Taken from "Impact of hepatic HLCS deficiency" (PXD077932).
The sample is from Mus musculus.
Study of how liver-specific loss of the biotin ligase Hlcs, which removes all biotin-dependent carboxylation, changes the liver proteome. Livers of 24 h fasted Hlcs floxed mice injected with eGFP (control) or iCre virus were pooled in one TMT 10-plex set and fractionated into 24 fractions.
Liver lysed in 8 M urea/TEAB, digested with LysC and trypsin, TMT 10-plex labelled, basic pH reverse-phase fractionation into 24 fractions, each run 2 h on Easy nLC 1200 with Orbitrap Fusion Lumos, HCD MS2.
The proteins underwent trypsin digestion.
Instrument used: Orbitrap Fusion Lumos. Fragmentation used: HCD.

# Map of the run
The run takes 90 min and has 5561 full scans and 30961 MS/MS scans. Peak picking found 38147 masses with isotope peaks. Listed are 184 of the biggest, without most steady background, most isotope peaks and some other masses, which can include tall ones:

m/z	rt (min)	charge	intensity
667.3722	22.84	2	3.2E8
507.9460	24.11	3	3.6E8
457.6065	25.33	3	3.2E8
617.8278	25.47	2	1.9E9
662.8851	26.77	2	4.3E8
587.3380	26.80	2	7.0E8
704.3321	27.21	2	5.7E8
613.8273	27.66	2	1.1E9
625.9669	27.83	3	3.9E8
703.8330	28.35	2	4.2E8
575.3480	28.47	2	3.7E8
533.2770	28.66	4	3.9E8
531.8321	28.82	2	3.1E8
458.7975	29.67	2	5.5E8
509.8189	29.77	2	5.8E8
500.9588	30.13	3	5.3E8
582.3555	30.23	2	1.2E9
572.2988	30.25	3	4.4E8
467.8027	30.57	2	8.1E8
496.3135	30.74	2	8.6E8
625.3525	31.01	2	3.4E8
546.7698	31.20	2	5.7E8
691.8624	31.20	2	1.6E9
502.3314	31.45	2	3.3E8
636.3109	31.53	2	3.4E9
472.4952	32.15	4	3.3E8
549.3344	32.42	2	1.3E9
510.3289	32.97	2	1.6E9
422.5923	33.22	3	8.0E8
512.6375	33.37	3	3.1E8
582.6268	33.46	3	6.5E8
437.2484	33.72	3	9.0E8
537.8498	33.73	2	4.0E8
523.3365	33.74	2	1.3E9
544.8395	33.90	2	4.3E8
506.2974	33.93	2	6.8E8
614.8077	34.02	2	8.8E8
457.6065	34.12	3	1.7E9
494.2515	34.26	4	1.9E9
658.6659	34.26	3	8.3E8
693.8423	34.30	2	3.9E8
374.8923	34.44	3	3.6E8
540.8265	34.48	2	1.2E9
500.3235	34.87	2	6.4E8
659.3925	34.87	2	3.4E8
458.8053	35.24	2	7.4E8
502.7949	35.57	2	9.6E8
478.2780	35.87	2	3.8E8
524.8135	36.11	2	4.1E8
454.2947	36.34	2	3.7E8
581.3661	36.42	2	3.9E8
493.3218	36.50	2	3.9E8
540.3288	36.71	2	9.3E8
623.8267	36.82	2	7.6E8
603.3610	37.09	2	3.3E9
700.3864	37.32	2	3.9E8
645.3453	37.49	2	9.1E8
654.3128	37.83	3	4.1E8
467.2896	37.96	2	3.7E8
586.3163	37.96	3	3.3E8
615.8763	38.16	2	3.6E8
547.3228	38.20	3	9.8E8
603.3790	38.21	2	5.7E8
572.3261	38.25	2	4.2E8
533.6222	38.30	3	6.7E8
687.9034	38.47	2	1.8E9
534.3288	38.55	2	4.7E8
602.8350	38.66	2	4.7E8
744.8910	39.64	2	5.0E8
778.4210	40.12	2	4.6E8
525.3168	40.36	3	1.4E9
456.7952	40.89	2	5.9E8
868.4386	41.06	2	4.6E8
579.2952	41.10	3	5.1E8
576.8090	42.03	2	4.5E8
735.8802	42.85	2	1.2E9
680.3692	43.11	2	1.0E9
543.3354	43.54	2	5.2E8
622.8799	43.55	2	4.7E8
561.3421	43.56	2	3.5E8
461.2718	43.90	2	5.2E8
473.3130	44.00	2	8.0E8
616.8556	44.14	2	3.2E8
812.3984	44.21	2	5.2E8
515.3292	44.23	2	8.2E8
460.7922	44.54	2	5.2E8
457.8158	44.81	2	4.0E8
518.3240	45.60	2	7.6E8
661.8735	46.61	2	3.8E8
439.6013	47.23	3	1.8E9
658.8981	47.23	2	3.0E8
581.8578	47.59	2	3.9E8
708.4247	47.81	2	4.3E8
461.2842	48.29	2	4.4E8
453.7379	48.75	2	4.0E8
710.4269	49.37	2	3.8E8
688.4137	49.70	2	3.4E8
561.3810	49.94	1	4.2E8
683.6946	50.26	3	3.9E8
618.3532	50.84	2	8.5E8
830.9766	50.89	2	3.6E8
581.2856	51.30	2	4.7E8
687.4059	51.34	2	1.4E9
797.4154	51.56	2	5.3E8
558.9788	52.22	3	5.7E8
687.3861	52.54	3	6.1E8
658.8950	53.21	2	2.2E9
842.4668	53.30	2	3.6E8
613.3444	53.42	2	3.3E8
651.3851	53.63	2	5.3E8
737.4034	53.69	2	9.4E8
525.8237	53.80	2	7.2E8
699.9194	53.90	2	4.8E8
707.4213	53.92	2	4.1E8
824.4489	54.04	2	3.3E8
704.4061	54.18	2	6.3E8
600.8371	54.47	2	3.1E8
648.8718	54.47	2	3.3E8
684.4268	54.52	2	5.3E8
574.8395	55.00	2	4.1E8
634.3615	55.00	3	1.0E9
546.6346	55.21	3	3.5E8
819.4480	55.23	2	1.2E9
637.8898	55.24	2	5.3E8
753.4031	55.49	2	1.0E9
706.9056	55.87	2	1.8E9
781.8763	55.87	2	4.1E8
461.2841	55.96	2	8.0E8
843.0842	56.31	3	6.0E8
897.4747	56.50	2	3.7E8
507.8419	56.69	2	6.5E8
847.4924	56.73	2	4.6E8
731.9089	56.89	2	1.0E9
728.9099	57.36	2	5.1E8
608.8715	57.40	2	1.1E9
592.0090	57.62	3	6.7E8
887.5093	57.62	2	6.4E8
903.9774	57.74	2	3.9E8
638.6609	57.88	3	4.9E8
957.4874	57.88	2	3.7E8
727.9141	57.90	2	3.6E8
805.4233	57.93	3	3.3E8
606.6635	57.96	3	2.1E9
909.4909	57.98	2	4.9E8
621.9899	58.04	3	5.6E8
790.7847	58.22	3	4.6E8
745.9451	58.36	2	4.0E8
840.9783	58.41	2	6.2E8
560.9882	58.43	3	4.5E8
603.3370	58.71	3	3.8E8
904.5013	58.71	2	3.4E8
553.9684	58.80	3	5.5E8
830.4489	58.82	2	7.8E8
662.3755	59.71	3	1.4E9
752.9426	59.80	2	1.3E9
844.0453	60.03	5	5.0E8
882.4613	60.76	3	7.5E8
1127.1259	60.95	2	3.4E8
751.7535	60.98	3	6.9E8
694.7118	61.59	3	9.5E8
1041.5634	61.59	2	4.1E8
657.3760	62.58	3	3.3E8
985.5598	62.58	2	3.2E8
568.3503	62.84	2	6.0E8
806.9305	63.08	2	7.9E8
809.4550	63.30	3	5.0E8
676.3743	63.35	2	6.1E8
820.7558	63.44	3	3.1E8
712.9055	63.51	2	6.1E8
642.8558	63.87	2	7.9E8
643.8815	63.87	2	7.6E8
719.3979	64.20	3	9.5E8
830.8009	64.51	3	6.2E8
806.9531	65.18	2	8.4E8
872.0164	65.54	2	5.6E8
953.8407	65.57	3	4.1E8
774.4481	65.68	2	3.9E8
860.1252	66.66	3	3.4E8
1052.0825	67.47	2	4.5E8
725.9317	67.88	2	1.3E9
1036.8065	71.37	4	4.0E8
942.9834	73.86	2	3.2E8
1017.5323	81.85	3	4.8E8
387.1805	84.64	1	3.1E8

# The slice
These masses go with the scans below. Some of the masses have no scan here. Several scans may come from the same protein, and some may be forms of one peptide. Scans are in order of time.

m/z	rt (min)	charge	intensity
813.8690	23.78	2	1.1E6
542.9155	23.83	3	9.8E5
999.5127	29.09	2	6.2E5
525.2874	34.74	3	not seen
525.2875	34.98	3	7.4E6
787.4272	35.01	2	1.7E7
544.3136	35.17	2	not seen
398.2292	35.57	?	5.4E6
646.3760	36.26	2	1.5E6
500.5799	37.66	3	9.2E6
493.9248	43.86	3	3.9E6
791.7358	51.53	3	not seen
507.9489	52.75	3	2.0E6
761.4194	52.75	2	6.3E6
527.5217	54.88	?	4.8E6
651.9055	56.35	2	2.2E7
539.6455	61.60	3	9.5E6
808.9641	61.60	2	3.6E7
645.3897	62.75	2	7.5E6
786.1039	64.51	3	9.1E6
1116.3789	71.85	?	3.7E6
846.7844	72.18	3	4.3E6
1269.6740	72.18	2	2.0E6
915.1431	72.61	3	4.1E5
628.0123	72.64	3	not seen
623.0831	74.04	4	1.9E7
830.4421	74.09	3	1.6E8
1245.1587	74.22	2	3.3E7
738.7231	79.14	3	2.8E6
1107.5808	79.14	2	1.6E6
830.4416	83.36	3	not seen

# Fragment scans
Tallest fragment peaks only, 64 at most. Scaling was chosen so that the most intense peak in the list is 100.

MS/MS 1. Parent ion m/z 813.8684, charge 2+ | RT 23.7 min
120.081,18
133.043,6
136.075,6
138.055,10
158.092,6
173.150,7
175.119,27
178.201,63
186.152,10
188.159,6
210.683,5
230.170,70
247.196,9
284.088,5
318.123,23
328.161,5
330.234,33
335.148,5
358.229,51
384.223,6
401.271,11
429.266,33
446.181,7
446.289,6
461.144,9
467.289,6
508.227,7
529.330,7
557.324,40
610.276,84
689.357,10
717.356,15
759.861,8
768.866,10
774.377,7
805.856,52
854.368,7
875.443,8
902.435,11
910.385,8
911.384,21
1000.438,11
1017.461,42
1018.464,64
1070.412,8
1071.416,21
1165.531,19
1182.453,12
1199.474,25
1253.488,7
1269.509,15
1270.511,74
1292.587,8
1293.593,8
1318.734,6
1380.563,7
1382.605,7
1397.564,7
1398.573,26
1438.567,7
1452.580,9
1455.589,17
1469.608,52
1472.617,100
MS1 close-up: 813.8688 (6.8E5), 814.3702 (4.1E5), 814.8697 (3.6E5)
Fragment annotation:
- 175.119: y1
- 335.148: y2
- 610.276: y4
- 910.385: y7
- 1070.412: y8
- 1269.509: y10
- 358.229: b1
- 429.266: b2
- 557.324: b3
- 717.356: b4
- 774.377: b5
- 902.435: b6
- 1017.461: b7
- 1292.587: b9
- 158.092: y1-NH3
- 318.123: y2-NH3
- 446.181: y3-NH3
- 1000.438: b7-NH3
- 330.234: a1
- 401.271: a2
- 529.330: a3
- 689.357: a4
- 461.144: internal C[Carbamidomethyl]GQD
- 120.081: imm(F)
- 133.043: imm(C(cam))
- 230.170: intact tag
- 1293.593: b9 13C
Matches:
#1 [TMT6plex]-QAQC[Carbamidomethyl]GQDFQC[Carbamidomethyl]R | confident
Source protein: Complement component C8 alpha chain (C8a, Q8K182)

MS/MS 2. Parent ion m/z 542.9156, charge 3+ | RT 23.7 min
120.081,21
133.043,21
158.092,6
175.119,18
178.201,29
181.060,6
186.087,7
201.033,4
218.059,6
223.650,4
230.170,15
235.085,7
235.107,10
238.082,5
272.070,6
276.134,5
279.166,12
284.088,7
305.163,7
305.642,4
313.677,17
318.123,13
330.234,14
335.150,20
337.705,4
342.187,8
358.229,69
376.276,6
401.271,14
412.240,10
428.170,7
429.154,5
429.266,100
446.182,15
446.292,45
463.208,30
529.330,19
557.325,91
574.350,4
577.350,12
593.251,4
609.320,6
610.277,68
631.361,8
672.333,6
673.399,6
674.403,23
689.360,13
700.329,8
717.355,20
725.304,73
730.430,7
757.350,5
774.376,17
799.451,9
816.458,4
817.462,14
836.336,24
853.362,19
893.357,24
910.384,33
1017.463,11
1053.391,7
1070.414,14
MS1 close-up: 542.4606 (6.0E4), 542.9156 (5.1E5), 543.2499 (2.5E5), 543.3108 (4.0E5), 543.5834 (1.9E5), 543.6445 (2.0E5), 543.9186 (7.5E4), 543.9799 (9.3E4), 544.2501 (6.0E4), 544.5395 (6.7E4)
The same neutral mass as scan 1, in a different charge state and at about the same time. Shared peaks include that scan's b4, b5, b7, y1, y2, y4, y7 and y8.
Fragment annotation:
- 175.119: y1
- 335.150: y2
- 463.208: y3
- 610.277: y4
- 305.642: y4 2+
- 725.304: y5
- 853.362: y6
- 910.384: y7
- 1070.414: y8
- 358.229: b1
- 429.266: b2
- 557.325: b3
- 717.355: b4
- 774.376: b5
- 1017.463: b7
- 158.092: y1-NH3
- 318.123: y2-NH3
- 446.182: y3-NH3
- 593.251: y4-NH3
- 836.336: y6-NH3
- 893.357: y7-NH3
- 1053.391: y8-NH3
- 412.240: b2-NH3
- 700.329: b4-NH3
- 757.350: b5-NH3
- 330.234: a1
- 401.271: a2
- 529.330: a3
- 689.360: a4
- 186.087: internal GQ
- 218.059: internal C[Carbamidomethyl]G
- 276.134: internal FQ
- 120.081: imm(F)
- 133.043: imm(C(cam))
- 230.170: intact tag
Matches:
#1 [TMT6plex]-QAQC[Carbamidomethyl]GQDFQC[Carbamidomethyl]R | confident
Source protein: Complement component C8 alpha chain (C8a, Q8K182)
Looks chimeric with: [TMT6plex]-TVNSVSHPGSGK[TMT6plex]/3 at m/z 543.31, with y1 376.276, y4 577.350, b4 631.361, y5 674.403, b5 730.430, b6 817.462

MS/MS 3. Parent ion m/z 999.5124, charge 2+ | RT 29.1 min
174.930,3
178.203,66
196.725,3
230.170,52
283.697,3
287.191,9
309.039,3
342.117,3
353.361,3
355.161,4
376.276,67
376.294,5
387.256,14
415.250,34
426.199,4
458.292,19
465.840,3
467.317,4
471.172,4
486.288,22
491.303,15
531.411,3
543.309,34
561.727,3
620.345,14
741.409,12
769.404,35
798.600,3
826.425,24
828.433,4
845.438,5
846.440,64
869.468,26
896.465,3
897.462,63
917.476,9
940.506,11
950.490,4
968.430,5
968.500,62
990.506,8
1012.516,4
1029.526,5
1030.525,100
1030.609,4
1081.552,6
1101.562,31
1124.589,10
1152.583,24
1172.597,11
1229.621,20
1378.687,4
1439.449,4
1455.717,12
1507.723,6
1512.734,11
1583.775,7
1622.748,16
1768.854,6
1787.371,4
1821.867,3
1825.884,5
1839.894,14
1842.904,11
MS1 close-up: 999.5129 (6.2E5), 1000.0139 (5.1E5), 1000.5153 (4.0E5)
Fragment annotation:
- 376.276: y1
- 491.303: y2
- 620.345: y3
- 846.440: y5
- 917.476: y6
- 1030.525: y7
- 1101.562: y8
- 1172.597: y9
- 1229.621: y10
- 1455.717: y12
- 1512.734: y13
- 1583.775: y14
- 287.191: b1
- 415.250: b2
- 486.288: b3
- 543.309: b4
- 769.404: b6
- 826.425: b7
- 897.462: b8
- 968.500: b9
- 1081.552: b10
- 1152.583: b11
- 1378.687: b13
- 1507.723: b14
- 1622.748: b15
- 828.433: y5-H2O
- 1012.516: y7-H2O
- 950.490: b9-H2O
- 387.256: a2
- 458.292: a3
- 741.409: a6
- 869.468: a8
- 940.506: a9
- 1124.589: a11
- 990.506: prec-H2O 2+
- 355.161: internal AGPE
- 426.199: internal PEGAA
- 471.172: internal PEED
- 230.170: intact tag
Matches:
#1 [TMT6plex]-GQAGPEGAAP[Oxidation]APEEDK[TMT6plex] | fairly confident
Source protein: Hypoxia up-regulated protein 1 (Hyou1, Q9JKR6)

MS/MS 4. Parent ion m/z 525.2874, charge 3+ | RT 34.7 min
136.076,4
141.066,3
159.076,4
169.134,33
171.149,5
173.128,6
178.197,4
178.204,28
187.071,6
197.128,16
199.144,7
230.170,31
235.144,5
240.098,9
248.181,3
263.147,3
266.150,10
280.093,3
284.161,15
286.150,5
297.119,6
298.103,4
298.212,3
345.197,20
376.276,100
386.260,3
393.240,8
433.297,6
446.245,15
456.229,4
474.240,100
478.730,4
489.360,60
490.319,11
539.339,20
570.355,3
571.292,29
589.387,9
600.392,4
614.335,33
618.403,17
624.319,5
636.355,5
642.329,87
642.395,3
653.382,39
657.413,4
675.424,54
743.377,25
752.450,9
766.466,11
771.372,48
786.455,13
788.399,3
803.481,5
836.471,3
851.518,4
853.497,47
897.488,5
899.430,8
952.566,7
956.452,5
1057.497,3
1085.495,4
Fragment annotation:
- 376.276: y1
- 489.360: y2
- 618.403: y3
- 675.424: y4
- 803.481: y5
- 345.197: b1
- 474.240: b2
- 571.292: b3
- 642.329: b4
- 771.372: b5
- 899.430: b6
- 956.452: b7
- 1085.495: b8
- 600.392: y3-H2O
- 657.413: y4-H2O
- 786.455: y5-NH3
- 393.240: y5-H2O 2+
- 456.229: b2-H2O
- 624.319: b4-H2O
- 446.245: a2
- 614.335: a4
- 743.377: a5
- 1057.497: a8
- 159.076: internal GE-CO
- 187.071: internal GE
- 230.170: intact tag
Matches:
#1 [TMT6plex]-DEPAEQGELK[TMT6plex] | confident
Source protein: Hypoxia up-regulated protein 1 (Hyou1, Q9JKR6)

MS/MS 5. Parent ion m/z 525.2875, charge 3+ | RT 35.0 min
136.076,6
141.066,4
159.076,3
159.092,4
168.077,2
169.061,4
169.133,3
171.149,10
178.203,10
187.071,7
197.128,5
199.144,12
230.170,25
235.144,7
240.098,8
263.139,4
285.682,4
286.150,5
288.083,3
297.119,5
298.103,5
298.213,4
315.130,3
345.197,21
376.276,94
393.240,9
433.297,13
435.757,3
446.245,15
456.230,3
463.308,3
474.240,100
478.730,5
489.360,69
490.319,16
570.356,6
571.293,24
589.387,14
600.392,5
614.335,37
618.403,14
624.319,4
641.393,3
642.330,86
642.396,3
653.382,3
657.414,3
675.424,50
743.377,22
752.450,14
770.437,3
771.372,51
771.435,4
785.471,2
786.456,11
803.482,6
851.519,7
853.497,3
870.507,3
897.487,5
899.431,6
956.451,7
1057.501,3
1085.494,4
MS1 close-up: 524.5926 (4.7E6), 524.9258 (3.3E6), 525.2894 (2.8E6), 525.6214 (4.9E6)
The same precursor as scan 4 and at about the same time. The peaks in common include scan 4's b6, b7, b8, y1, y2, y3, y4 and y5.
Fragment annotation:
- 376.276: y1
- 489.360: y2
- 618.403: y3
- 675.424: y4
- 803.482: y5
- 345.197: b1
- 474.240: b2
- 571.293: b3
- 642.330: b4
- 771.372: b5
- 899.431: b6
- 956.451: b7
- 1085.494: b8
- 600.392: y3-H2O
- 657.414: y4-H2O
- 785.471: y5-H2O
- 786.456: y5-NH3
- 393.240: y5-H2O 2+
- 456.230: b2-H2O
- 624.319: b4-H2O
- 446.245: a2
- 614.335: a4
- 743.377: a5
- 1057.501: a8
- 159.076: internal GE-CO
- 169.061: internal GE-H2O
- 187.071: internal GE
- 297.119: internal EQG-H2O
- 315.130: internal EQG
- 230.170: intact tag
Matches:
#1 [TMT6plex]-DEPAEQGELK[TMT6plex] | confident
Source protein: Hypoxia up-regulated protein 1 (Hyou1, Q9JKR6)

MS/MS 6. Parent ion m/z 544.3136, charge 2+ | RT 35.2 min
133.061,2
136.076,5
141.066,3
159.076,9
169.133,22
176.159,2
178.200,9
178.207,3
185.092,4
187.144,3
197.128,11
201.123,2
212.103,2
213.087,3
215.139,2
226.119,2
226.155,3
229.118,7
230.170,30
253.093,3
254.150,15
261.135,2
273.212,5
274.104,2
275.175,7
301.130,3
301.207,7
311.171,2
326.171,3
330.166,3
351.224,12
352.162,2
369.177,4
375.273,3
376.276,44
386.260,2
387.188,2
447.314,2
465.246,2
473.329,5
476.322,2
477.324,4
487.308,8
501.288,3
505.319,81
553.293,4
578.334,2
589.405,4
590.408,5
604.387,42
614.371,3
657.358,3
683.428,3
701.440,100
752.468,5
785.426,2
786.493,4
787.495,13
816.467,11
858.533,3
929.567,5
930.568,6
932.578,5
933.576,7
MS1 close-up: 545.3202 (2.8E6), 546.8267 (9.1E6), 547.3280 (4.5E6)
Fragment annotation:
- 376.276: y1
- 505.319: y2
- 604.387: y3
- 701.440: y4
- 351.224: y4 2+
- 816.467: y5
- 159.076: b2
- 387.188: b4
- 487.308: y2-H2O
- 683.428: y4-H2O
- 141.066: b2-H2O
- 254.150: b3-H2O
- 369.177: b4-H2O
- 169.133: internal PV-CO
- 185.092: internal DP-CO
- 187.144: internal TL-CO
- 197.128: internal PV
- 201.123: internal LD-CO
- 213.087: internal DP
- 215.139: internal TL
- 229.118: internal LD
- 326.171: internal LDP
- 330.166: internal TLD
- 230.170: intact tag
Matches:
#1 GTLDPVEK[TMT6plex] | confident
Source protein: Heat shock cognate 71 kDa protein (Hspa8, P63017)

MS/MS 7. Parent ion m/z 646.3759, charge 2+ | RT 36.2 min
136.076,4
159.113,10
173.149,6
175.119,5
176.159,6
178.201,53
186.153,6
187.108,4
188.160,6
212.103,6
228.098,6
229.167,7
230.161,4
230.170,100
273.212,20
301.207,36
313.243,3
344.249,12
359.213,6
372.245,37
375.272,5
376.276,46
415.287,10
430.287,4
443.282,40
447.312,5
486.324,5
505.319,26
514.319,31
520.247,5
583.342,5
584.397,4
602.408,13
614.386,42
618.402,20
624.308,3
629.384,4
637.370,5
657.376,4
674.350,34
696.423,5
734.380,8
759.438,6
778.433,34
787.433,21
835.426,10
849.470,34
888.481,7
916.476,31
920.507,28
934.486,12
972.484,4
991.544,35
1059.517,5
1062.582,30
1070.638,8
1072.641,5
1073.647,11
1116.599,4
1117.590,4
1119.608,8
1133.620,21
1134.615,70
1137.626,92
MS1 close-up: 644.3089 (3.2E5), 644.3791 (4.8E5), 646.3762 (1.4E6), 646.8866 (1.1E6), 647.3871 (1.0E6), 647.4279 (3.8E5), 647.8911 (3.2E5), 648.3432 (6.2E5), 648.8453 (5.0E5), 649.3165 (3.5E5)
Fragment annotation:
- 376.276: y1
- 505.319: y2
- 618.402: y3
- 778.433: y4
- 849.470: y5
- 920.507: y6
- 991.544: y7
- 301.207: b1
- 372.245: b2
- 443.282: b3
- 514.319: b4
- 674.350: b5
- 787.433: b6
- 916.476: b7
- 273.212: a1
- 344.249: a2
- 415.287: a3
- 486.324: a4
- 759.438: a6
- 888.481: a7
- 637.370: prec-H2O 2+
- 230.170: intact tag
Matches:
#1 [TMT6plex]-AAAAC[Carbamidomethyl]LEK[TMT6plex] | confident
Source protein: Protein unc-45 homolog A (Unc45a, Q99KD5)

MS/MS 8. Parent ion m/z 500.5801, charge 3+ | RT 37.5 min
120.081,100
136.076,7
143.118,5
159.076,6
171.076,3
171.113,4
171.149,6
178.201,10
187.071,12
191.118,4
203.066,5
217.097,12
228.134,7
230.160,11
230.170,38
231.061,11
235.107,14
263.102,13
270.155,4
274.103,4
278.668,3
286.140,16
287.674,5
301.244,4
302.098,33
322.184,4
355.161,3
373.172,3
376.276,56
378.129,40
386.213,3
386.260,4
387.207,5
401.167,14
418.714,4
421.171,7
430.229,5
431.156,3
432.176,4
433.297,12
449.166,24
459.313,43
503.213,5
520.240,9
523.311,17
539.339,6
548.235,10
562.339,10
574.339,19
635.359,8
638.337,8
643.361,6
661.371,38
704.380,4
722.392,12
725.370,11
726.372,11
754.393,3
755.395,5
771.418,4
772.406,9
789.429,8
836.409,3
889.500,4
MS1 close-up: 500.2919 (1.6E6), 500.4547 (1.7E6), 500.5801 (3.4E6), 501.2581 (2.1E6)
Fragment annotation:
- 376.276: y1
- 523.311: y2
- 638.337: y3
- 725.370: y4
- 263.102: b2
- 378.129: b3
- 449.166: b4
- 548.235: b5
- 459.313: y2-CH4SO
- 574.339: y3-CH4SO
- 661.371: y4-CH4SO
- 789.429: y5-CH4SO
- 836.409: y5-NH3
- 431.156: b4-H2O
- 235.107: a2
- 421.171: a4
- 520.240: a5
- 286.140: internal DAV
- 302.098: internal DDA
- 401.167: internal DDAV
- 120.081: imm(F)
- 230.170: intact tag
Matches:
#1 FDDAVVQSDM[Oxidation]K[TMT6plex] | confident
Source protein: Heat shock cognate 71 kDa protein (Hspa8, P63017)

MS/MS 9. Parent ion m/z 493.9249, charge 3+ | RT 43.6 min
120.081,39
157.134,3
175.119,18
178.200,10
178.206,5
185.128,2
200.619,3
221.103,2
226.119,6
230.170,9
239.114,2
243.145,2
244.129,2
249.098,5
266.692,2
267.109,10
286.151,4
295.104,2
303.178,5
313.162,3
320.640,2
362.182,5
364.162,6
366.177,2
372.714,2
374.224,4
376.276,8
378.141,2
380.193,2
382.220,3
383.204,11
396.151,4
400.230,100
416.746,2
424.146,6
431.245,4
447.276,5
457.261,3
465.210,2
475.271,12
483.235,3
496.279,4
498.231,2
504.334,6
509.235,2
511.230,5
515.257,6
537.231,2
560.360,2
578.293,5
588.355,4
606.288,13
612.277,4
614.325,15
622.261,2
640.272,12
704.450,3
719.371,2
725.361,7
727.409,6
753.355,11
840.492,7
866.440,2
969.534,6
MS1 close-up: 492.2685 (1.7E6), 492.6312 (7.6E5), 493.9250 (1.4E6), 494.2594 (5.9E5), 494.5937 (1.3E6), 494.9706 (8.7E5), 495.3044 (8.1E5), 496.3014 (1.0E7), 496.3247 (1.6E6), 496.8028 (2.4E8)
Fragment annotation:
- 175.119: y1
- 303.178: y2
- 400.230: y3
- 200.619: y3 2+
- 515.257: y4
- 614.325: y5
- 727.409: y6
- 840.492: y7
- 969.534: y8
- 511.230: b4
- 640.272: b5
- 320.640: b5 2+
- 753.355: b6
- 866.440: b7
- 286.151: y2-NH3
- 382.220: y3-H2O
- 383.204: y3-NH3
- 498.231: y4-NH3
- 622.261: b5-H2O
- 483.235: a4
- 612.277: a5
- 725.361: a6
- 226.119: internal PQ
- 239.114: internal EH-CO
- 249.098: internal EH-H2O
- 267.109: internal EH
- 362.182: internal HEL-H2O
- 364.162: internal PEH
- 378.141: internal EHE-H2O
- 380.193: internal HEL
- 396.151: internal EHE
- 509.235: internal EHEL
- 606.288: internal PEHEL
- 719.371: internal PEHELI
- 120.081: imm(F)
Matches:
#1 FPEHELIVDPQR | confident
Source protein: Hypoxia up-regulated protein 1 (Hyou1, Q9JKR6)

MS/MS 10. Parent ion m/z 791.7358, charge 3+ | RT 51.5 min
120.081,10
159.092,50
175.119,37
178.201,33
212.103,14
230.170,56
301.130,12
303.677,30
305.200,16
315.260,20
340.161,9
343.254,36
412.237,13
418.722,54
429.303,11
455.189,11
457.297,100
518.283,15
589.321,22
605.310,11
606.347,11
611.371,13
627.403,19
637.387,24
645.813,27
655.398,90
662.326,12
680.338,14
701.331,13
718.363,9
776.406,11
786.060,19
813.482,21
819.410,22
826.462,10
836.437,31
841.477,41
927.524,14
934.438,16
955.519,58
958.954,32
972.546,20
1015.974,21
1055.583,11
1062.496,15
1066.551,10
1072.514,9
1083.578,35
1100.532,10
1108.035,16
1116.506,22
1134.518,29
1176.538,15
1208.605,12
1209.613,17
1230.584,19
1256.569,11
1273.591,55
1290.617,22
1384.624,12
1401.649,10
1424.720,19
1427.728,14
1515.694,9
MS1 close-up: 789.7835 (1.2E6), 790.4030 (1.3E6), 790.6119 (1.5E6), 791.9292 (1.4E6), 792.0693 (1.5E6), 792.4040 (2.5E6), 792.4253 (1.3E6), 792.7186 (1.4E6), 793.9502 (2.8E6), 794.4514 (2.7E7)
Fragment annotation:
- 175.119: y1
- 606.347: y5
- 303.677: y5 2+
- 836.437: y7
- 418.722: y7 2+
- 1290.617: y11
- 645.813: y11 2+
- 958.954: y16 2+
- 1015.974: y17 2+
- 343.254: b1
- 457.297: b2
- 655.398: b4
- 841.477: b5
- 955.519: b6
- 1083.578: b7
- 518.283: y4-NH3
- 589.321: y5-NH3
- 718.363: y6-NH3
- 819.410: y7-NH3
- 934.438: y8-NH3
- 1062.496: y9-NH3
- 1176.538: y10-NH3
- 1273.591: y11-NH3
- 1401.649: y12-NH3
- 701.331: y12-NH3 2+
- 1515.694: y13-NH3
- 637.387: b4-H2O
- 1066.551: b7-NH3
- 315.260: a1
- 429.303: a2
- 627.403: a4
- 813.482: a5
- 927.524: a6
- 1055.583: a7
- 786.060: prec-NH3 3+
- 212.103: internal NP
- 301.130: internal WN
- 340.161: internal NQP
- 455.189: internal PNQD
- 120.081: imm(F)
- 159.092: imm(W)
- 230.170: intact tag
Matches:
#1 [TMT6plex]-LNPTWNQPNQDTEAGFRR | confident
Source protein: MYG1 exonuclease (Myg1, Q9JK81)

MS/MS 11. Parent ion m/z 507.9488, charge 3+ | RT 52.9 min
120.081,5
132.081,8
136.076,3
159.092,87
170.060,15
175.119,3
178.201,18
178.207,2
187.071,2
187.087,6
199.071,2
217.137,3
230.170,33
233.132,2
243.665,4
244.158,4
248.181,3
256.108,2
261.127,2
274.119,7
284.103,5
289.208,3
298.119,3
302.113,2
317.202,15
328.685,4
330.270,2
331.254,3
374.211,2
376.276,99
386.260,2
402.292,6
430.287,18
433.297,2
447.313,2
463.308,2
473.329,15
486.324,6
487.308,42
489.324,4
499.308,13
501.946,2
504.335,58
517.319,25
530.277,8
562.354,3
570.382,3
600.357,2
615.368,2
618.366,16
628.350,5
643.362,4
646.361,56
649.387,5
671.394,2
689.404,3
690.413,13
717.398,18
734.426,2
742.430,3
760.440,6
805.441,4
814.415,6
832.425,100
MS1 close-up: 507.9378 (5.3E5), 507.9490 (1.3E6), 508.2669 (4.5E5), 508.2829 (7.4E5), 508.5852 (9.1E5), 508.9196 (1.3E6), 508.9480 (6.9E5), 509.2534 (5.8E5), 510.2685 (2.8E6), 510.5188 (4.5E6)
Fragment annotation:
- 376.276: y1
- 504.335: y2
- 690.413: y3
- 805.441: y4
- 317.202: b1
- 430.287: b2
- 517.319: b3
- 646.361: b4
- 717.398: b5
- 832.425: b6
- 486.324: y2-H2O
- 487.308: y2-NH3
- 244.158: y2-NH3 2+
- 499.308: b3-H2O
- 628.350: b4-H2O
- 814.415: b6-H2O
- 289.208: a1
- 402.292: a2
- 489.324: a3
- 618.366: a4
- 689.404: a5
- 501.946: prec-H2O 3+
- 187.071: internal AD
- 274.119: internal DW-CO
- 302.113: internal DW
- 159.092: imm(W)
- 230.170: intact tag
Matches:
#1 [TMT6plex]-SLSEADWQK[TMT6plex] | confident
Source protein: Methionine-R-sulfoxide reductase B2, mitochondrial (Msrb2, Q78J03)

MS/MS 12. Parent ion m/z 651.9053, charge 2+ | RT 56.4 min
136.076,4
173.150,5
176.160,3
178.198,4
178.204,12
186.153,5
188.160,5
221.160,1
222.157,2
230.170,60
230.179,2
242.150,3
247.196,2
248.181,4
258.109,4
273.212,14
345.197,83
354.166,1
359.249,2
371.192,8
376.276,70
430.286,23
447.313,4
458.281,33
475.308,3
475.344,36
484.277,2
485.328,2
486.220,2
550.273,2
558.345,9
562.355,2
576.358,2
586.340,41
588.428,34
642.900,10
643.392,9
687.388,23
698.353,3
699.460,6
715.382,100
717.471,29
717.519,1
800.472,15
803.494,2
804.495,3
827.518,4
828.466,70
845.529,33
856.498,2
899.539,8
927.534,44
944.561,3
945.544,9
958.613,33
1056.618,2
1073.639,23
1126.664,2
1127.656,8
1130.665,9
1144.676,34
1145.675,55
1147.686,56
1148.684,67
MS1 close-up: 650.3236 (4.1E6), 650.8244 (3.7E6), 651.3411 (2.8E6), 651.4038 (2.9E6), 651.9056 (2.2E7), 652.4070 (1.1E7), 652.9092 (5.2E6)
Fragment annotation:
- 376.276: y1
- 475.344: y2
- 588.428: y3
- 717.471: y4
- 845.529: y5
- 958.613: y6
- 345.197: b1
- 458.281: b2
- 586.340: b3
- 715.382: b4
- 828.466: b5
- 927.534: b6
- 359.249: y1-NH3
- 699.460: y4-H2O
- 827.518: y5-H2O
- 698.353: b4-NH3
- 430.286: a2
- 558.345: a3
- 687.388: a4
- 800.472: a5
- 899.539: a6
- 642.900: prec-H2O 2+
- 643.392: prec-NH3 2+
- 242.150: internal IQ
- 258.109: internal QE
- 371.192: internal IQE
- 484.277: internal IQEL
- 230.170: intact tag
Matches:
#1 [TMT6plex]-DIQELVK[TMT6plex] | confident
Source protein: Antigen-presenting glycoprotein CD1d1 (Cd1d1, P11609) (or a close relative)

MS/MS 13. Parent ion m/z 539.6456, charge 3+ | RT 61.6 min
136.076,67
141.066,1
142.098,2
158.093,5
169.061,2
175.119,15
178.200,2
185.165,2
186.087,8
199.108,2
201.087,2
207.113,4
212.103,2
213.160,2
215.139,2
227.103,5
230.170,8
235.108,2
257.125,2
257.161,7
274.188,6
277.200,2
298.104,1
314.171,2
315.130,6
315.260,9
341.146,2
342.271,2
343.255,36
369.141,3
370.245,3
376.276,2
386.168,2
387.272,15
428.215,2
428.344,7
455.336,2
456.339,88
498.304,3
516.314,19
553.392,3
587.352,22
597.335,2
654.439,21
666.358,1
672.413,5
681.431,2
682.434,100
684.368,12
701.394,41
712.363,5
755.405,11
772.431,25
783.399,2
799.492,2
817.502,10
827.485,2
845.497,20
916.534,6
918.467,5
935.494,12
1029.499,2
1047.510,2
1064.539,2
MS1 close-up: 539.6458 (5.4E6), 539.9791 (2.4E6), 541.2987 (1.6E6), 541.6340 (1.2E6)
Fragment annotation:
- 175.119: y1
- 274.188: y2
- 387.272: y3
- 516.314: y4
- 587.352: y5
- 701.394: y6
- 772.431: y7
- 935.494: y8
- 1064.539: y9
- 343.255: b1
- 456.339: b2
- 553.392: b3
- 682.434: b4
- 845.497: b5
- 916.534: b6
- 158.093: y1-NH3
- 257.161: y2-NH3
- 370.245: y3-NH3
- 498.304: y4-H2O
- 684.368: y6-NH3
- 755.405: y7-NH3
- 918.467: y8-NH3
- 1047.510: y9-NH3
- 827.485: b5-H2O
- 315.260: a1
- 428.344: a2
- 654.439: a4
- 817.502: a5
- 185.165: internal IV-CO
- 186.087: internal AN
- 199.108: internal PE-CO
- 201.087: internal AE
- 207.113: internal YA-CO
- 213.160: internal IV
- 227.103: internal PE
- 235.108: internal YA
- 257.125: internal ANA
- 314.171: internal AEI
- 315.130: internal NAE
- 386.168: internal ANAE
- 428.215: internal NAEI
- 136.076: imm(Y)
- 230.170: intact tag
Matches:
#1 [TMT6plex]-LLPEYANAEIVR | confident
Source protein: MYG1 exonuclease (Myg1, Q9JK81)

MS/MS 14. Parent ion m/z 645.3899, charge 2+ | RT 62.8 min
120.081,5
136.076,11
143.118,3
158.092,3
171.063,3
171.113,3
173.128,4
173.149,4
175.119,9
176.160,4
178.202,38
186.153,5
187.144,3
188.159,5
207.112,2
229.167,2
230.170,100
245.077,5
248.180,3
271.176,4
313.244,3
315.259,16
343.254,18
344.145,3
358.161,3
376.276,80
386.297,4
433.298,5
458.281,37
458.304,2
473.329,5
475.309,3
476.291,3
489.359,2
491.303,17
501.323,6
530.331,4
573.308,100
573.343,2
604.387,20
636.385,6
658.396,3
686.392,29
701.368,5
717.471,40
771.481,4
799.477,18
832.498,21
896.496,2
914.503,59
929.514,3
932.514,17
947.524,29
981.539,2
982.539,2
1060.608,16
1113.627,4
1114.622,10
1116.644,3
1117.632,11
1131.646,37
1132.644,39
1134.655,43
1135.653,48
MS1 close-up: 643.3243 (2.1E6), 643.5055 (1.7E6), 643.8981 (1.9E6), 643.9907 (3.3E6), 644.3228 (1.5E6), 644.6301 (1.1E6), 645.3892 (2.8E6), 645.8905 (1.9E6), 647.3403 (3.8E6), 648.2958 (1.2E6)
Fragment annotation:
- 376.276: y1
- 491.303: y2
- 604.387: y3
- 717.471: y4
- 832.498: y5
- 947.524: y6
- 343.254: b1
- 458.281: b2
- 573.308: b3
- 686.392: b4
- 799.477: b5
- 914.503: b6
- 929.514: y6-H2O
- 896.496: b6-H2O
- 315.259: a1
- 658.396: a4
- 771.481: a5
- 636.385: prec-H2O 2+
- 344.145: internal DDI
- 230.170: intact tag
Matches:
#1 [TMT6plex]-IDDILDK[TMT6plex] | fairly confident
#2 [TMT6plex]-IDDLIDK[TMT6plex] | doubtful
Source protein: Synapse-associated protein 1 (Syap1, Q9D5V6) (or a close relative)

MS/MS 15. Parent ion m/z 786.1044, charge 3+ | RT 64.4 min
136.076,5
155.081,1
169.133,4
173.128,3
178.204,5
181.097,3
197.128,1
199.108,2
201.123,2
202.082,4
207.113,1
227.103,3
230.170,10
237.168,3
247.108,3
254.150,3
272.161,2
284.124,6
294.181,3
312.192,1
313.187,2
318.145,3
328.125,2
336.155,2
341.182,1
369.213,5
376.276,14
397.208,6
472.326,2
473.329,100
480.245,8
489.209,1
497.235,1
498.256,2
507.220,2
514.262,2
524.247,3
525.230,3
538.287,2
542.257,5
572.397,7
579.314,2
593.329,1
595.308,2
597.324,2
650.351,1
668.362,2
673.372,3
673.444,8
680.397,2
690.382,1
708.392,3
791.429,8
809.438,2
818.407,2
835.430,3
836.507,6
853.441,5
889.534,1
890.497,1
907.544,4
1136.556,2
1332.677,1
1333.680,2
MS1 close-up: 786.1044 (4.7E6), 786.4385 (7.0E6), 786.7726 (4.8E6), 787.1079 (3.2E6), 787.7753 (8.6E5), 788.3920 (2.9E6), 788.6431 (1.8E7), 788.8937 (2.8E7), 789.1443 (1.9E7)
Fragment annotation:
- 376.276: y1
- 473.329: y2
- 237.168: y2 2+
- 572.397: y3
- 673.444: y4
- 836.507: y5
- 907.544: y6
- 202.082: b2
- 542.257: b6
- 853.441: b9
- 1136.556: b12
- 889.534: y6-H2O
- 328.125: b4-H2O
- 524.247: b6-H2O
- 525.230: b6-NH3
- 835.430: b9-H2O
- 1332.677: b14-H2O
- 514.262: a6
- 155.081: internal GP
- 169.133: internal PV-CO
- 173.128: internal TV-CO
- 181.097: internal PT-H2O
- 197.128: internal PV
- 199.108: internal PT
- 201.123: internal TV
- 227.103: internal PE
- 254.150: internal GPV
- 272.161: internal GIT
- 284.124: internal PEG
- 294.181: internal PVP
- 312.192: internal PTL
- 318.145: internal AYT-H2O
- 336.155: internal AYT
- 341.182: internal SGPV
- 397.208: internal LPEG
- 498.256: internal PEGIT
- 538.287: internal PTLPE
- 595.308: internal PTLPEG
- 597.324: internal PEGITV
- 136.076: imm(Y)
- 230.170: intact tag
- 1333.680: b14-H2O 13C
Matches:
#1 NSSGPVPTLPEGITVAYTVPK[TMT6plex] | confident
Source protein: Ubiquitin-like modifier-activating enzyme 5 (Uba5, Q8VE47)

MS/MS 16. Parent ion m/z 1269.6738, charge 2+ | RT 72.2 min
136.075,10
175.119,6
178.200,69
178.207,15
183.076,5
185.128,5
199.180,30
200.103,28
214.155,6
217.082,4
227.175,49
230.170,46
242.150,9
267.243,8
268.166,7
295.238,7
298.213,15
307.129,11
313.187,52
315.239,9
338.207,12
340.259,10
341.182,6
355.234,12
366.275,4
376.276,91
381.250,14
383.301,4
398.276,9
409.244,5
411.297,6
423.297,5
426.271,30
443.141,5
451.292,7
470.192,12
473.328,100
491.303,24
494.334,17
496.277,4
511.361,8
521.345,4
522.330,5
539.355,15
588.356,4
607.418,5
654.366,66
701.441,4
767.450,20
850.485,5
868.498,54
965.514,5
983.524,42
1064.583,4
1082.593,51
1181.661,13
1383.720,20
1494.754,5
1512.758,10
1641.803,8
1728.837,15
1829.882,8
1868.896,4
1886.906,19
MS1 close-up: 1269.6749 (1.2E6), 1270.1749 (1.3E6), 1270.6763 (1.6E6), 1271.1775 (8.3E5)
Fragment annotation:
- 376.276: y1
- 491.303: y2
- 654.366: y3
- 767.450: y4
- 868.498: y5
- 983.524: y6
- 1082.593: y7
- 1181.661: y8
- 1383.720: y10
- 1512.758: y11
- 1641.803: y12
- 1728.837: y13
- 1829.882: y14
- 1886.906: y15
- 227.175: b2
- 298.213: b3
- 426.271: b4
- 539.355: b5
- 850.485: y5-H2O
- 965.514: y6-H2O
- 1064.583: y7-H2O
- 1494.754: y11-H2O
- 1868.896: y15-H2O
- 409.244: b4-NH3
- 521.345: b5-H2O
- 522.330: b5-NH3
- 199.180: a2
- 398.276: a4
- 511.361: a5
- 185.128: internal LA
- 200.103: internal AQ
- 214.155: internal QL-CO
- 217.082: internal SE
- 242.150: internal QL
- 313.187: internal LAQ
- 355.234: internal QLL
- 136.075: imm(Y)
- 230.170: intact tag
Matches:
#1 LLAQLLGTSEEDSVVDTIYDK[TMT6plex] | confident
Source protein: MYG1 exonuclease (Myg1, Q9JK81)

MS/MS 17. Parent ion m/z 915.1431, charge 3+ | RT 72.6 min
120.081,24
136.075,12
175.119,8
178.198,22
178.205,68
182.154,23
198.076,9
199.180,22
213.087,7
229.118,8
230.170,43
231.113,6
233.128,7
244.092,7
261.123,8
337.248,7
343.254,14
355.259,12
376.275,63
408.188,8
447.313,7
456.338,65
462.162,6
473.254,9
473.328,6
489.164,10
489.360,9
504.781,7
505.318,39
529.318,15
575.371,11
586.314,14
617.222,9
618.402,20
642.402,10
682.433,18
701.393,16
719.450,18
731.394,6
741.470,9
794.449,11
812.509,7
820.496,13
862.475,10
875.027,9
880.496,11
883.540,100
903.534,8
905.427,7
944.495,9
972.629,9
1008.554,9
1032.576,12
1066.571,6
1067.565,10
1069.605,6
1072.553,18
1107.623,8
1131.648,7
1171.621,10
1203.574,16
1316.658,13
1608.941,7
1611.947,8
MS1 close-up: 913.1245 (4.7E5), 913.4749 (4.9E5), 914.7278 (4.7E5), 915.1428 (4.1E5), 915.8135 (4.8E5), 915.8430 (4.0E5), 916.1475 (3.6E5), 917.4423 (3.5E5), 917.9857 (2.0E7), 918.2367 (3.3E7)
Fragment annotation:
- 376.275: y1
- 505.318: y2
- 618.402: y3
- 719.450: y4
- 820.496: y5
- 343.254: b1
- 456.338: b2
- 682.433: b4
- 944.495: b6
- 1072.553: b7
- 1171.621: b8
- 903.534: y6-CH4SO
- 1032.576: y7-CH4SO
- 1131.648: y8-CH4SO
- 880.496: b6-CH4SO
- 1008.554: b7-CH4SO
- 1107.623: b8-CH4SO
- 489.164: internal PEM[Oxidation]D
- 617.222: internal PEM[Oxidation]DQ
- 120.081: imm(F)
- 230.170: intact tag
Matches:
#1 [TMT6plex]-LIPEM[Oxidation]DQVFTEVEM[Oxidation]TTLEK[TMT6plex] | confident
Source protein: Hypoxia up-regulated protein 1 (Hyou1, Q9JKR6)

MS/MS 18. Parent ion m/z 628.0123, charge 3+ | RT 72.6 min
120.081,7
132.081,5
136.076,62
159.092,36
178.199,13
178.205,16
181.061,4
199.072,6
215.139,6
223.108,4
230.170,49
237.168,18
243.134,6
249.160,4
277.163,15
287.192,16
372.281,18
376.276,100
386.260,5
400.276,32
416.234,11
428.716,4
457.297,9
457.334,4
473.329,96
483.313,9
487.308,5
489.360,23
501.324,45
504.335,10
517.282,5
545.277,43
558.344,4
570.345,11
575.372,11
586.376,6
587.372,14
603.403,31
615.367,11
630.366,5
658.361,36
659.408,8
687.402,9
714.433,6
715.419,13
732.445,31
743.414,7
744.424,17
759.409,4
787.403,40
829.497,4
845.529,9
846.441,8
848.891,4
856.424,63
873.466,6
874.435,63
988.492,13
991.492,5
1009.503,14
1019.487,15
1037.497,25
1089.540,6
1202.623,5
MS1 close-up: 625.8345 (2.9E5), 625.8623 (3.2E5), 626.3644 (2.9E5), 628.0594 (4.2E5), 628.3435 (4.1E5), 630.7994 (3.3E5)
Fragment annotation:
- 376.276: y1
- 489.360: y2
- 603.403: y3
- 732.445: y4
- 845.529: y5
- 416.234: b2
- 545.277: b3
- 658.361: b4
- 787.403: b5
- 874.435: b6
- 1037.497: b7
- 586.376: y3-NH3
- 714.433: y4-H2O
- 715.419: y4-NH3
- 856.424: b6-H2O
- 1019.487: b7-H2O
- 517.282: a3
- 630.366: a4
- 759.409: a5
- 846.441: a6
- 1009.503: a7
- 215.139: internal EI-CO
- 243.134: internal EI
- 136.076: imm(Y)
- 230.170: intact tag
Matches:
#1 [TMT6plex]-ADEIESYLENLK[TMT6plex] | confident
Source protein: Transmembrane protein 87A (Tmem87a, Q8BXN9)

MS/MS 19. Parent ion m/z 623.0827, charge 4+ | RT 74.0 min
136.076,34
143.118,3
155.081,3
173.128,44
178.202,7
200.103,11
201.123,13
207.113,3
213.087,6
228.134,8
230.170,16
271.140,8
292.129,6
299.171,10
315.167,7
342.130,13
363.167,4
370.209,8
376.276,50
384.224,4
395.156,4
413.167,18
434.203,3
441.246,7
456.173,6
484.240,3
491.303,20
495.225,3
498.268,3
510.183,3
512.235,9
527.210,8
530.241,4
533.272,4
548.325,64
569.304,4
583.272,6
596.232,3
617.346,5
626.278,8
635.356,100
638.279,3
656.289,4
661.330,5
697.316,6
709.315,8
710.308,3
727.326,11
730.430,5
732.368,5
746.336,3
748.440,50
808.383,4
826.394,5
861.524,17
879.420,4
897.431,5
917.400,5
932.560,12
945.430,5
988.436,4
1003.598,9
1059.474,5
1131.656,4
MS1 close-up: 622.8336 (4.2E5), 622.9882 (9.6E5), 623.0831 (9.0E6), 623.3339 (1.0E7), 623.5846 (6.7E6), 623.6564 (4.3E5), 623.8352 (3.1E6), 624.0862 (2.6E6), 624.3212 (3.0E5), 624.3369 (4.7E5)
Fragment annotation:
- 376.276: y1
- 491.303: y2
- 548.325: y3
- 635.356: y4
- 748.440: y5
- 861.524: y6
- 932.560: y7
- 1003.598: y8
- 1131.656: y9
- 201.123: b2
- 315.167: b3
- 656.289: b6
- 727.326: b7
- 826.394: b8
- 897.431: b9
- 617.346: y4-H2O
- 730.430: y5-H2O
- 638.279: b6-H2O
- 709.315: b7-H2O
- 808.383: b8-H2O
- 879.420: b9-H2O
- 173.128: a2
- 200.103: internal QA
- 213.087: internal PD
- 228.134: internal IN
- 271.140: internal QAA
- 292.129: internal AYG
- 299.171: internal AVQ
- 342.130: internal PDE
- 363.167: internal AYGA
- 370.209: internal AAVQ
- 384.224: internal QAAI
- 413.167: internal PDEA
- 456.173: internal NPDE
- 512.235: internal PDEAV
- 583.272: internal PDEAVA
- 136.076: imm(Y)
- 230.170: intact tag
Matches:
#1 SINPDEAVAYGAAVQAAILSGDK[TMT6plex] | confident
Source protein: Heat shock cognate 71 kDa protein (Hspa8, P63017)

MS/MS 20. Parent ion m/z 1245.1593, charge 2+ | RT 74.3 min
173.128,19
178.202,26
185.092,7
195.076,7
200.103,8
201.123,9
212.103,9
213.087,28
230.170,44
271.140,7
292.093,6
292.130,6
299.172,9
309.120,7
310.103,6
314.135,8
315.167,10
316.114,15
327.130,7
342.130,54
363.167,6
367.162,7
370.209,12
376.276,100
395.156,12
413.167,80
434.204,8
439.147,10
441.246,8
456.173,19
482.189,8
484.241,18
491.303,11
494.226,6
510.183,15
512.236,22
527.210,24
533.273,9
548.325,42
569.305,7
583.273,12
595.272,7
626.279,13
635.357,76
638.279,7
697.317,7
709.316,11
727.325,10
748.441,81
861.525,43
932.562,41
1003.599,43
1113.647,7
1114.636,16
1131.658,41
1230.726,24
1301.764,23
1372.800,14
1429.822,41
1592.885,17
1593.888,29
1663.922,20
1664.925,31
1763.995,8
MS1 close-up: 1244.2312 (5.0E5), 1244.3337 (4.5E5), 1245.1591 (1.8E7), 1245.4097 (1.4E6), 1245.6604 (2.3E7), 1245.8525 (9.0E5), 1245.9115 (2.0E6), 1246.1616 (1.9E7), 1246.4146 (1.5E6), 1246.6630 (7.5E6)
The same neutral mass as scan 19, at another charge and at about the same time. Recurring here: scan 19's y2, y3, y4, y5, y6, y7, y8 and y9.
Fragment annotation:
- 376.276: y1
- 491.303: y2
- 548.325: y3
- 635.357: y4
- 748.441: y5
- 861.525: y6
- 932.562: y7
- 1003.599: y8
- 1131.658: y9
- 1230.726: y10
- 1301.764: y11
- 1372.800: y12
- 1429.822: y13
- 1592.885: y14
- 1663.922: y15
- 201.123: b2
- 315.167: b3
- 727.325: b7
- 1113.647: y9-H2O
- 1114.636: y9-NH3
- 638.279: b6-H2O
- 709.316: b7-H2O
- 173.128: a2
- 185.092: internal PD-CO
- 200.103: internal QA
- 212.103: internal NP
- 213.087: internal PD
- 271.140: internal QAA
- 292.130: internal AYG
- 299.172: internal AVQ
- 316.114: internal DEA
- 327.130: internal NPD
- 342.130: internal PDE
- 363.167: internal AYGA
- 370.209: internal AAVQ
- 413.167: internal PDEA
- 456.173: internal NPDE
- 512.236: internal PDEAV
- 583.273: internal PDEAVA
- 230.170: intact tag
- 1593.888: y14 13C
- 1664.925: y15 13C
Matches:
#1 SINPDEAVAYGAAVQAAILSGDK[TMT6plex] | confident
Source protein: Heat shock cognate 71 kDa protein (Hspa8, P63017)

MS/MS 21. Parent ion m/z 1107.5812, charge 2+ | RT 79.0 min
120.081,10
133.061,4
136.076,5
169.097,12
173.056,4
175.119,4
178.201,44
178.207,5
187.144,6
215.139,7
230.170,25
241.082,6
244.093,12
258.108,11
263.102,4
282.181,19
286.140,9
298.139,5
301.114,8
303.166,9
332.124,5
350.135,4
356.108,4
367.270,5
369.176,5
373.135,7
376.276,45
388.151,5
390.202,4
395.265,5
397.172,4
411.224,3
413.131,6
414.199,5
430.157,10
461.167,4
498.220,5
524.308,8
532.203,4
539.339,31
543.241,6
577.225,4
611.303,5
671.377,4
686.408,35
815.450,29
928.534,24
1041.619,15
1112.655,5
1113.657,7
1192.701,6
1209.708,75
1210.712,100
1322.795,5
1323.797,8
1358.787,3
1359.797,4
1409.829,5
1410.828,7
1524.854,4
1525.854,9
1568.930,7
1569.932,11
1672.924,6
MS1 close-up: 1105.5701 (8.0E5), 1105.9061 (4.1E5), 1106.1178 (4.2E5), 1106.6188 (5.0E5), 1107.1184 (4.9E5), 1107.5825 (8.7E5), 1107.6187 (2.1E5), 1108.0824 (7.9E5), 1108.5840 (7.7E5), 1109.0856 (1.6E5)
Fragment annotation:
- 376.276: y1
- 539.339: y2
- 686.408: y3
- 815.450: y4
- 928.534: y5
- 1041.619: y6
- 1112.655: y7
- 1209.708: y8
- 1322.795: y9
- 1409.829: y10
- 1524.854: y11
- 286.140: b3
- 414.199: b4
- 543.241: b5
- 397.172: b4-NH3
- 169.097: internal PA
- 173.056: internal GD
- 244.093: internal DQ
- 258.108: internal QE
- 263.102: internal FD
- 282.181: internal LPA
- 301.114: internal GDQ
- 332.124: internal FDS-H2O
- 350.135: internal FDS
- 373.135: internal DQE
- 390.202: internal LEF
- 395.265: internal LPAL
- 430.157: internal GDQE
- 524.308: internal PALLE
- 671.377: internal PALLEF
- 120.081: imm(F)
- 136.076: imm(Y)
- 230.170: intact tag
- 1210.712: y8 13C
- 1323.797: y9 13C
- 1410.828: y10 13C
Matches:
#1 IGDQEFDSLPALLEFYK[TMT6plex] | confident
Source protein: Adapter molecule crk (Crk, Q64010)

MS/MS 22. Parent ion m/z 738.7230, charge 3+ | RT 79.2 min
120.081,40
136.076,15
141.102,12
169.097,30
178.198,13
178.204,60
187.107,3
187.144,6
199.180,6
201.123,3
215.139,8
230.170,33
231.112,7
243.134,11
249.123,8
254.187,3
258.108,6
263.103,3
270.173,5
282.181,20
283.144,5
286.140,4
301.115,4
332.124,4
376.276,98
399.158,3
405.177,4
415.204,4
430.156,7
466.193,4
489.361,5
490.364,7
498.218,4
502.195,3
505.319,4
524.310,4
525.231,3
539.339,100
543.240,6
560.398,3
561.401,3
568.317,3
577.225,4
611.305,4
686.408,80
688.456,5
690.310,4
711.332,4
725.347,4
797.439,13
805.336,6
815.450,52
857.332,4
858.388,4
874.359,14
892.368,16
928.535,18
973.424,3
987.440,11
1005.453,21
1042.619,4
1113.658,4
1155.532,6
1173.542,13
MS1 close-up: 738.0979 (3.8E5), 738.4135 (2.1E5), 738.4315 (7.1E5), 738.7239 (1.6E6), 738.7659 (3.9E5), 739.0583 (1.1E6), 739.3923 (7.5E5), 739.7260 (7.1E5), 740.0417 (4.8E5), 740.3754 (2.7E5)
The same neutral mass as scan 21, in a different charge state and at about the same time. The peaks in common include scan 21's b3, b5, y1, y2, y3, y4 and y5.
Fragment annotation:
- 376.276: y1
- 539.339: y2
- 270.173: y2 2+
- 686.408: y3
- 815.450: y4
- 928.535: y5
- 286.140: b3
- 543.240: b5
- 690.310: b6
- 805.336: b7
- 892.368: b8
- 1005.453: b9
- 1173.542: b11
- 797.439: y4-H2O
- 525.231: b5-H2O
- 874.359: b8-H2O
- 987.440: b9-H2O
- 1155.532: b11-H2O
- 141.102: internal PA-CO
- 169.097: internal PA
- 201.123: internal SL
- 215.139: internal LE-CO
- 243.134: internal LE
- 258.108: internal QE
- 263.103: internal FD
- 282.181: internal LPA
- 301.115: internal GDQ
- 405.177: internal QEF
- 430.156: internal GDQE
- 524.310: internal PALLE
- 120.081: imm(F)
- 136.076: imm(Y)
- 230.170: intact tag
Matches:
#1 IGDQEFDSLPALLEFYK[TMT6plex] | confident
Source protein: Adapter molecule crk (Crk, Q64010)

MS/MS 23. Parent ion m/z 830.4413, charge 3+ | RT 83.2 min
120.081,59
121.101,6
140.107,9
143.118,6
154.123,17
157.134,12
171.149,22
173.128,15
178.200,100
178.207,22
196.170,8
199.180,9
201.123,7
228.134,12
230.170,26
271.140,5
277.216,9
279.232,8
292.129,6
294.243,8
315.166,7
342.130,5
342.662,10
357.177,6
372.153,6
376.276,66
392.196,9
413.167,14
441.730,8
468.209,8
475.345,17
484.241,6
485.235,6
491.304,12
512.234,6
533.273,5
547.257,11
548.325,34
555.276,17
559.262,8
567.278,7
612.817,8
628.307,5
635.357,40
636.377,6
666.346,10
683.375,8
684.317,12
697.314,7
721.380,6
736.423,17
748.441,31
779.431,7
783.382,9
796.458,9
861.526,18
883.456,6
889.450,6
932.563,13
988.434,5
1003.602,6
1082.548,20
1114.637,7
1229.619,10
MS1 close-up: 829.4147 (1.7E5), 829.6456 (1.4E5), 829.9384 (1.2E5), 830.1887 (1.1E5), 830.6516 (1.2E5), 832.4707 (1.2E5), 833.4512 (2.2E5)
The same neutral mass as scan 19, at another charge, but 9 min later. Recurring here: that scan's y1, y2, y3, y4, y5, y6, y7 and y8.
Fragment annotation:
- 376.276: y1
- 491.304: y2
- 548.325: y3
- 635.357: y4
- 748.441: y5
- 861.526: y6
- 932.563: y7
- 1003.602: y8
- 201.123: b2
- 315.166: b3
- 1114.637: y9-NH3
- 173.128: a2
- 271.140: internal QAA
- 292.129: internal AYG
- 342.130: internal PDE
- 413.167: internal PDEA
- 512.234: internal PDEAV
- 230.170: intact tag
Matches:
#1 SINPDEAVAYGAAVQAAILSGDK[TMT6plex] | fairly confident
Source protein: Heat shock cognate 71 kDa protein (Hspa8, P63017)

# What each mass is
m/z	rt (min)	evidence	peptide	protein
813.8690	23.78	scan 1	[TMT6plex]-QAQC[Carbamidomethyl]GQDFQC[Carbamidomethyl]R	C8a
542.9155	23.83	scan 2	[TMT6plex]-QAQC[Carbamidomethyl]GQDFQC[Carbamidomethyl]R	C8a
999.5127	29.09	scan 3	[TMT6plex]-GQAGPEGAAP[Oxidation]APEEDK[TMT6plex]	Hyou1
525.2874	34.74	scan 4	[TMT6plex]-DEPAEQGELK[TMT6plex]	Hyou1
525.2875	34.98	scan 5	[TMT6plex]-DEPAEQGELK[TMT6plex]	Hyou1
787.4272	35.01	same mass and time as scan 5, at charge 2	[TMT6plex]-DEPAEQGELK[TMT6plex]	Hyou1
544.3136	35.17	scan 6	GTLDPVEK[TMT6plex]	Hspa8
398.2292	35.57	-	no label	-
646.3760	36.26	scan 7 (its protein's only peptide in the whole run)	[TMT6plex]-AAAAC[Carbamidomethyl]LEK[TMT6plex]	Unc45a (rests on one peptide)
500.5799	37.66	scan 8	FDDAVVQSDM[Oxidation]K[TMT6plex]	Hspa8
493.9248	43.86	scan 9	FPEHELIVDPQR	Hyou1
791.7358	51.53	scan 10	[TMT6plex]-LNPTWNQPNQDTEAGFRR	Myg1
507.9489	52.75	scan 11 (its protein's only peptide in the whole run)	[TMT6plex]-SLSEADWQK[TMT6plex]	Msrb2 (rests on one peptide)
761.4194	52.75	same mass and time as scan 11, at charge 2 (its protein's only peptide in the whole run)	[TMT6plex]-SLSEADWQK[TMT6plex]	Msrb2 (rests on one peptide)
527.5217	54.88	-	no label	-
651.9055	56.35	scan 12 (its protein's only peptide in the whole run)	[TMT6plex]-DIQELVK[TMT6plex]	Cd1d1 (or a close relative) (rests on one peptide)
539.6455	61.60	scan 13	[TMT6plex]-LLPEYANAEIVR	Myg1
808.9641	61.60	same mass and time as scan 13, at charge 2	[TMT6plex]-LLPEYANAEIVR	Myg1
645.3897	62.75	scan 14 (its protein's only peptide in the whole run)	[TMT6plex]-IDDILDK[TMT6plex]	Syap1 (or a close relative) (rests on one peptide)
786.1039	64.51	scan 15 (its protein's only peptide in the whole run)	NSSGPVPTLPEGITVAYTVPK[TMT6plex]	Uba5 (rests on one peptide)
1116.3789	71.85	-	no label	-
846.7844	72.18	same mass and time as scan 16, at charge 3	LLAQLLGTSEEDSVVDTIYDK[TMT6plex]	Myg1
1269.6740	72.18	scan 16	LLAQLLGTSEEDSVVDTIYDK[TMT6plex]	Myg1
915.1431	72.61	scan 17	[TMT6plex]-LIPEM[Oxidation]DQVFTEVEM[Oxidation]TTLEK[TMT6plex]	Hyou1
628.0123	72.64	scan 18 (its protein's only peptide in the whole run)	[TMT6plex]-ADEIESYLENLK[TMT6plex]	Tmem87a (rests on one peptide)
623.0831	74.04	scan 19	SINPDEAVAYGAAVQAAILSGDK[TMT6plex]	Hspa8
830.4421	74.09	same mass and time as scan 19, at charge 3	SINPDEAVAYGAAVQAAILSGDK[TMT6plex]	Hspa8
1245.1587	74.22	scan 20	SINPDEAVAYGAAVQAAILSGDK[TMT6plex]	Hspa8
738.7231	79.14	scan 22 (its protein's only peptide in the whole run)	IGDQEFDSLPALLEFYK[TMT6plex]	Crk (rests on one peptide)
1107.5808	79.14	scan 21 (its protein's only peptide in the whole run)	IGDQEFDSLPALLEFYK[TMT6plex]	Crk (rests on one peptide)
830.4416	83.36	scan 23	SINPDEAVAYGAAVQAAILSGDK[TMT6plex]	Hspa8

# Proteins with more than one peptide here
- Scans 3, 4, 5, 9 and 17: 4 peptides of Hypoxia up-regulated protein 1 (Hyou1, Q9JKR6). These scans cover residues 120-131, 614-623, 670-685 and 841-859 of its 999 residues.
- Scans 6, 8, 19, 20 and 23: 3 peptides of Heat shock cognate 71 kDa protein (Hspa8, P63017). These scans cover residues 78-88, 312-319 and 362-384 of its 646 residues.
- Scans 10, 13 and 16: 3 peptides of MYG1 exonuclease (Myg1, Q9JK81). These scans cover residues 66-77, 142-162 and 201-218 of its 380 residues.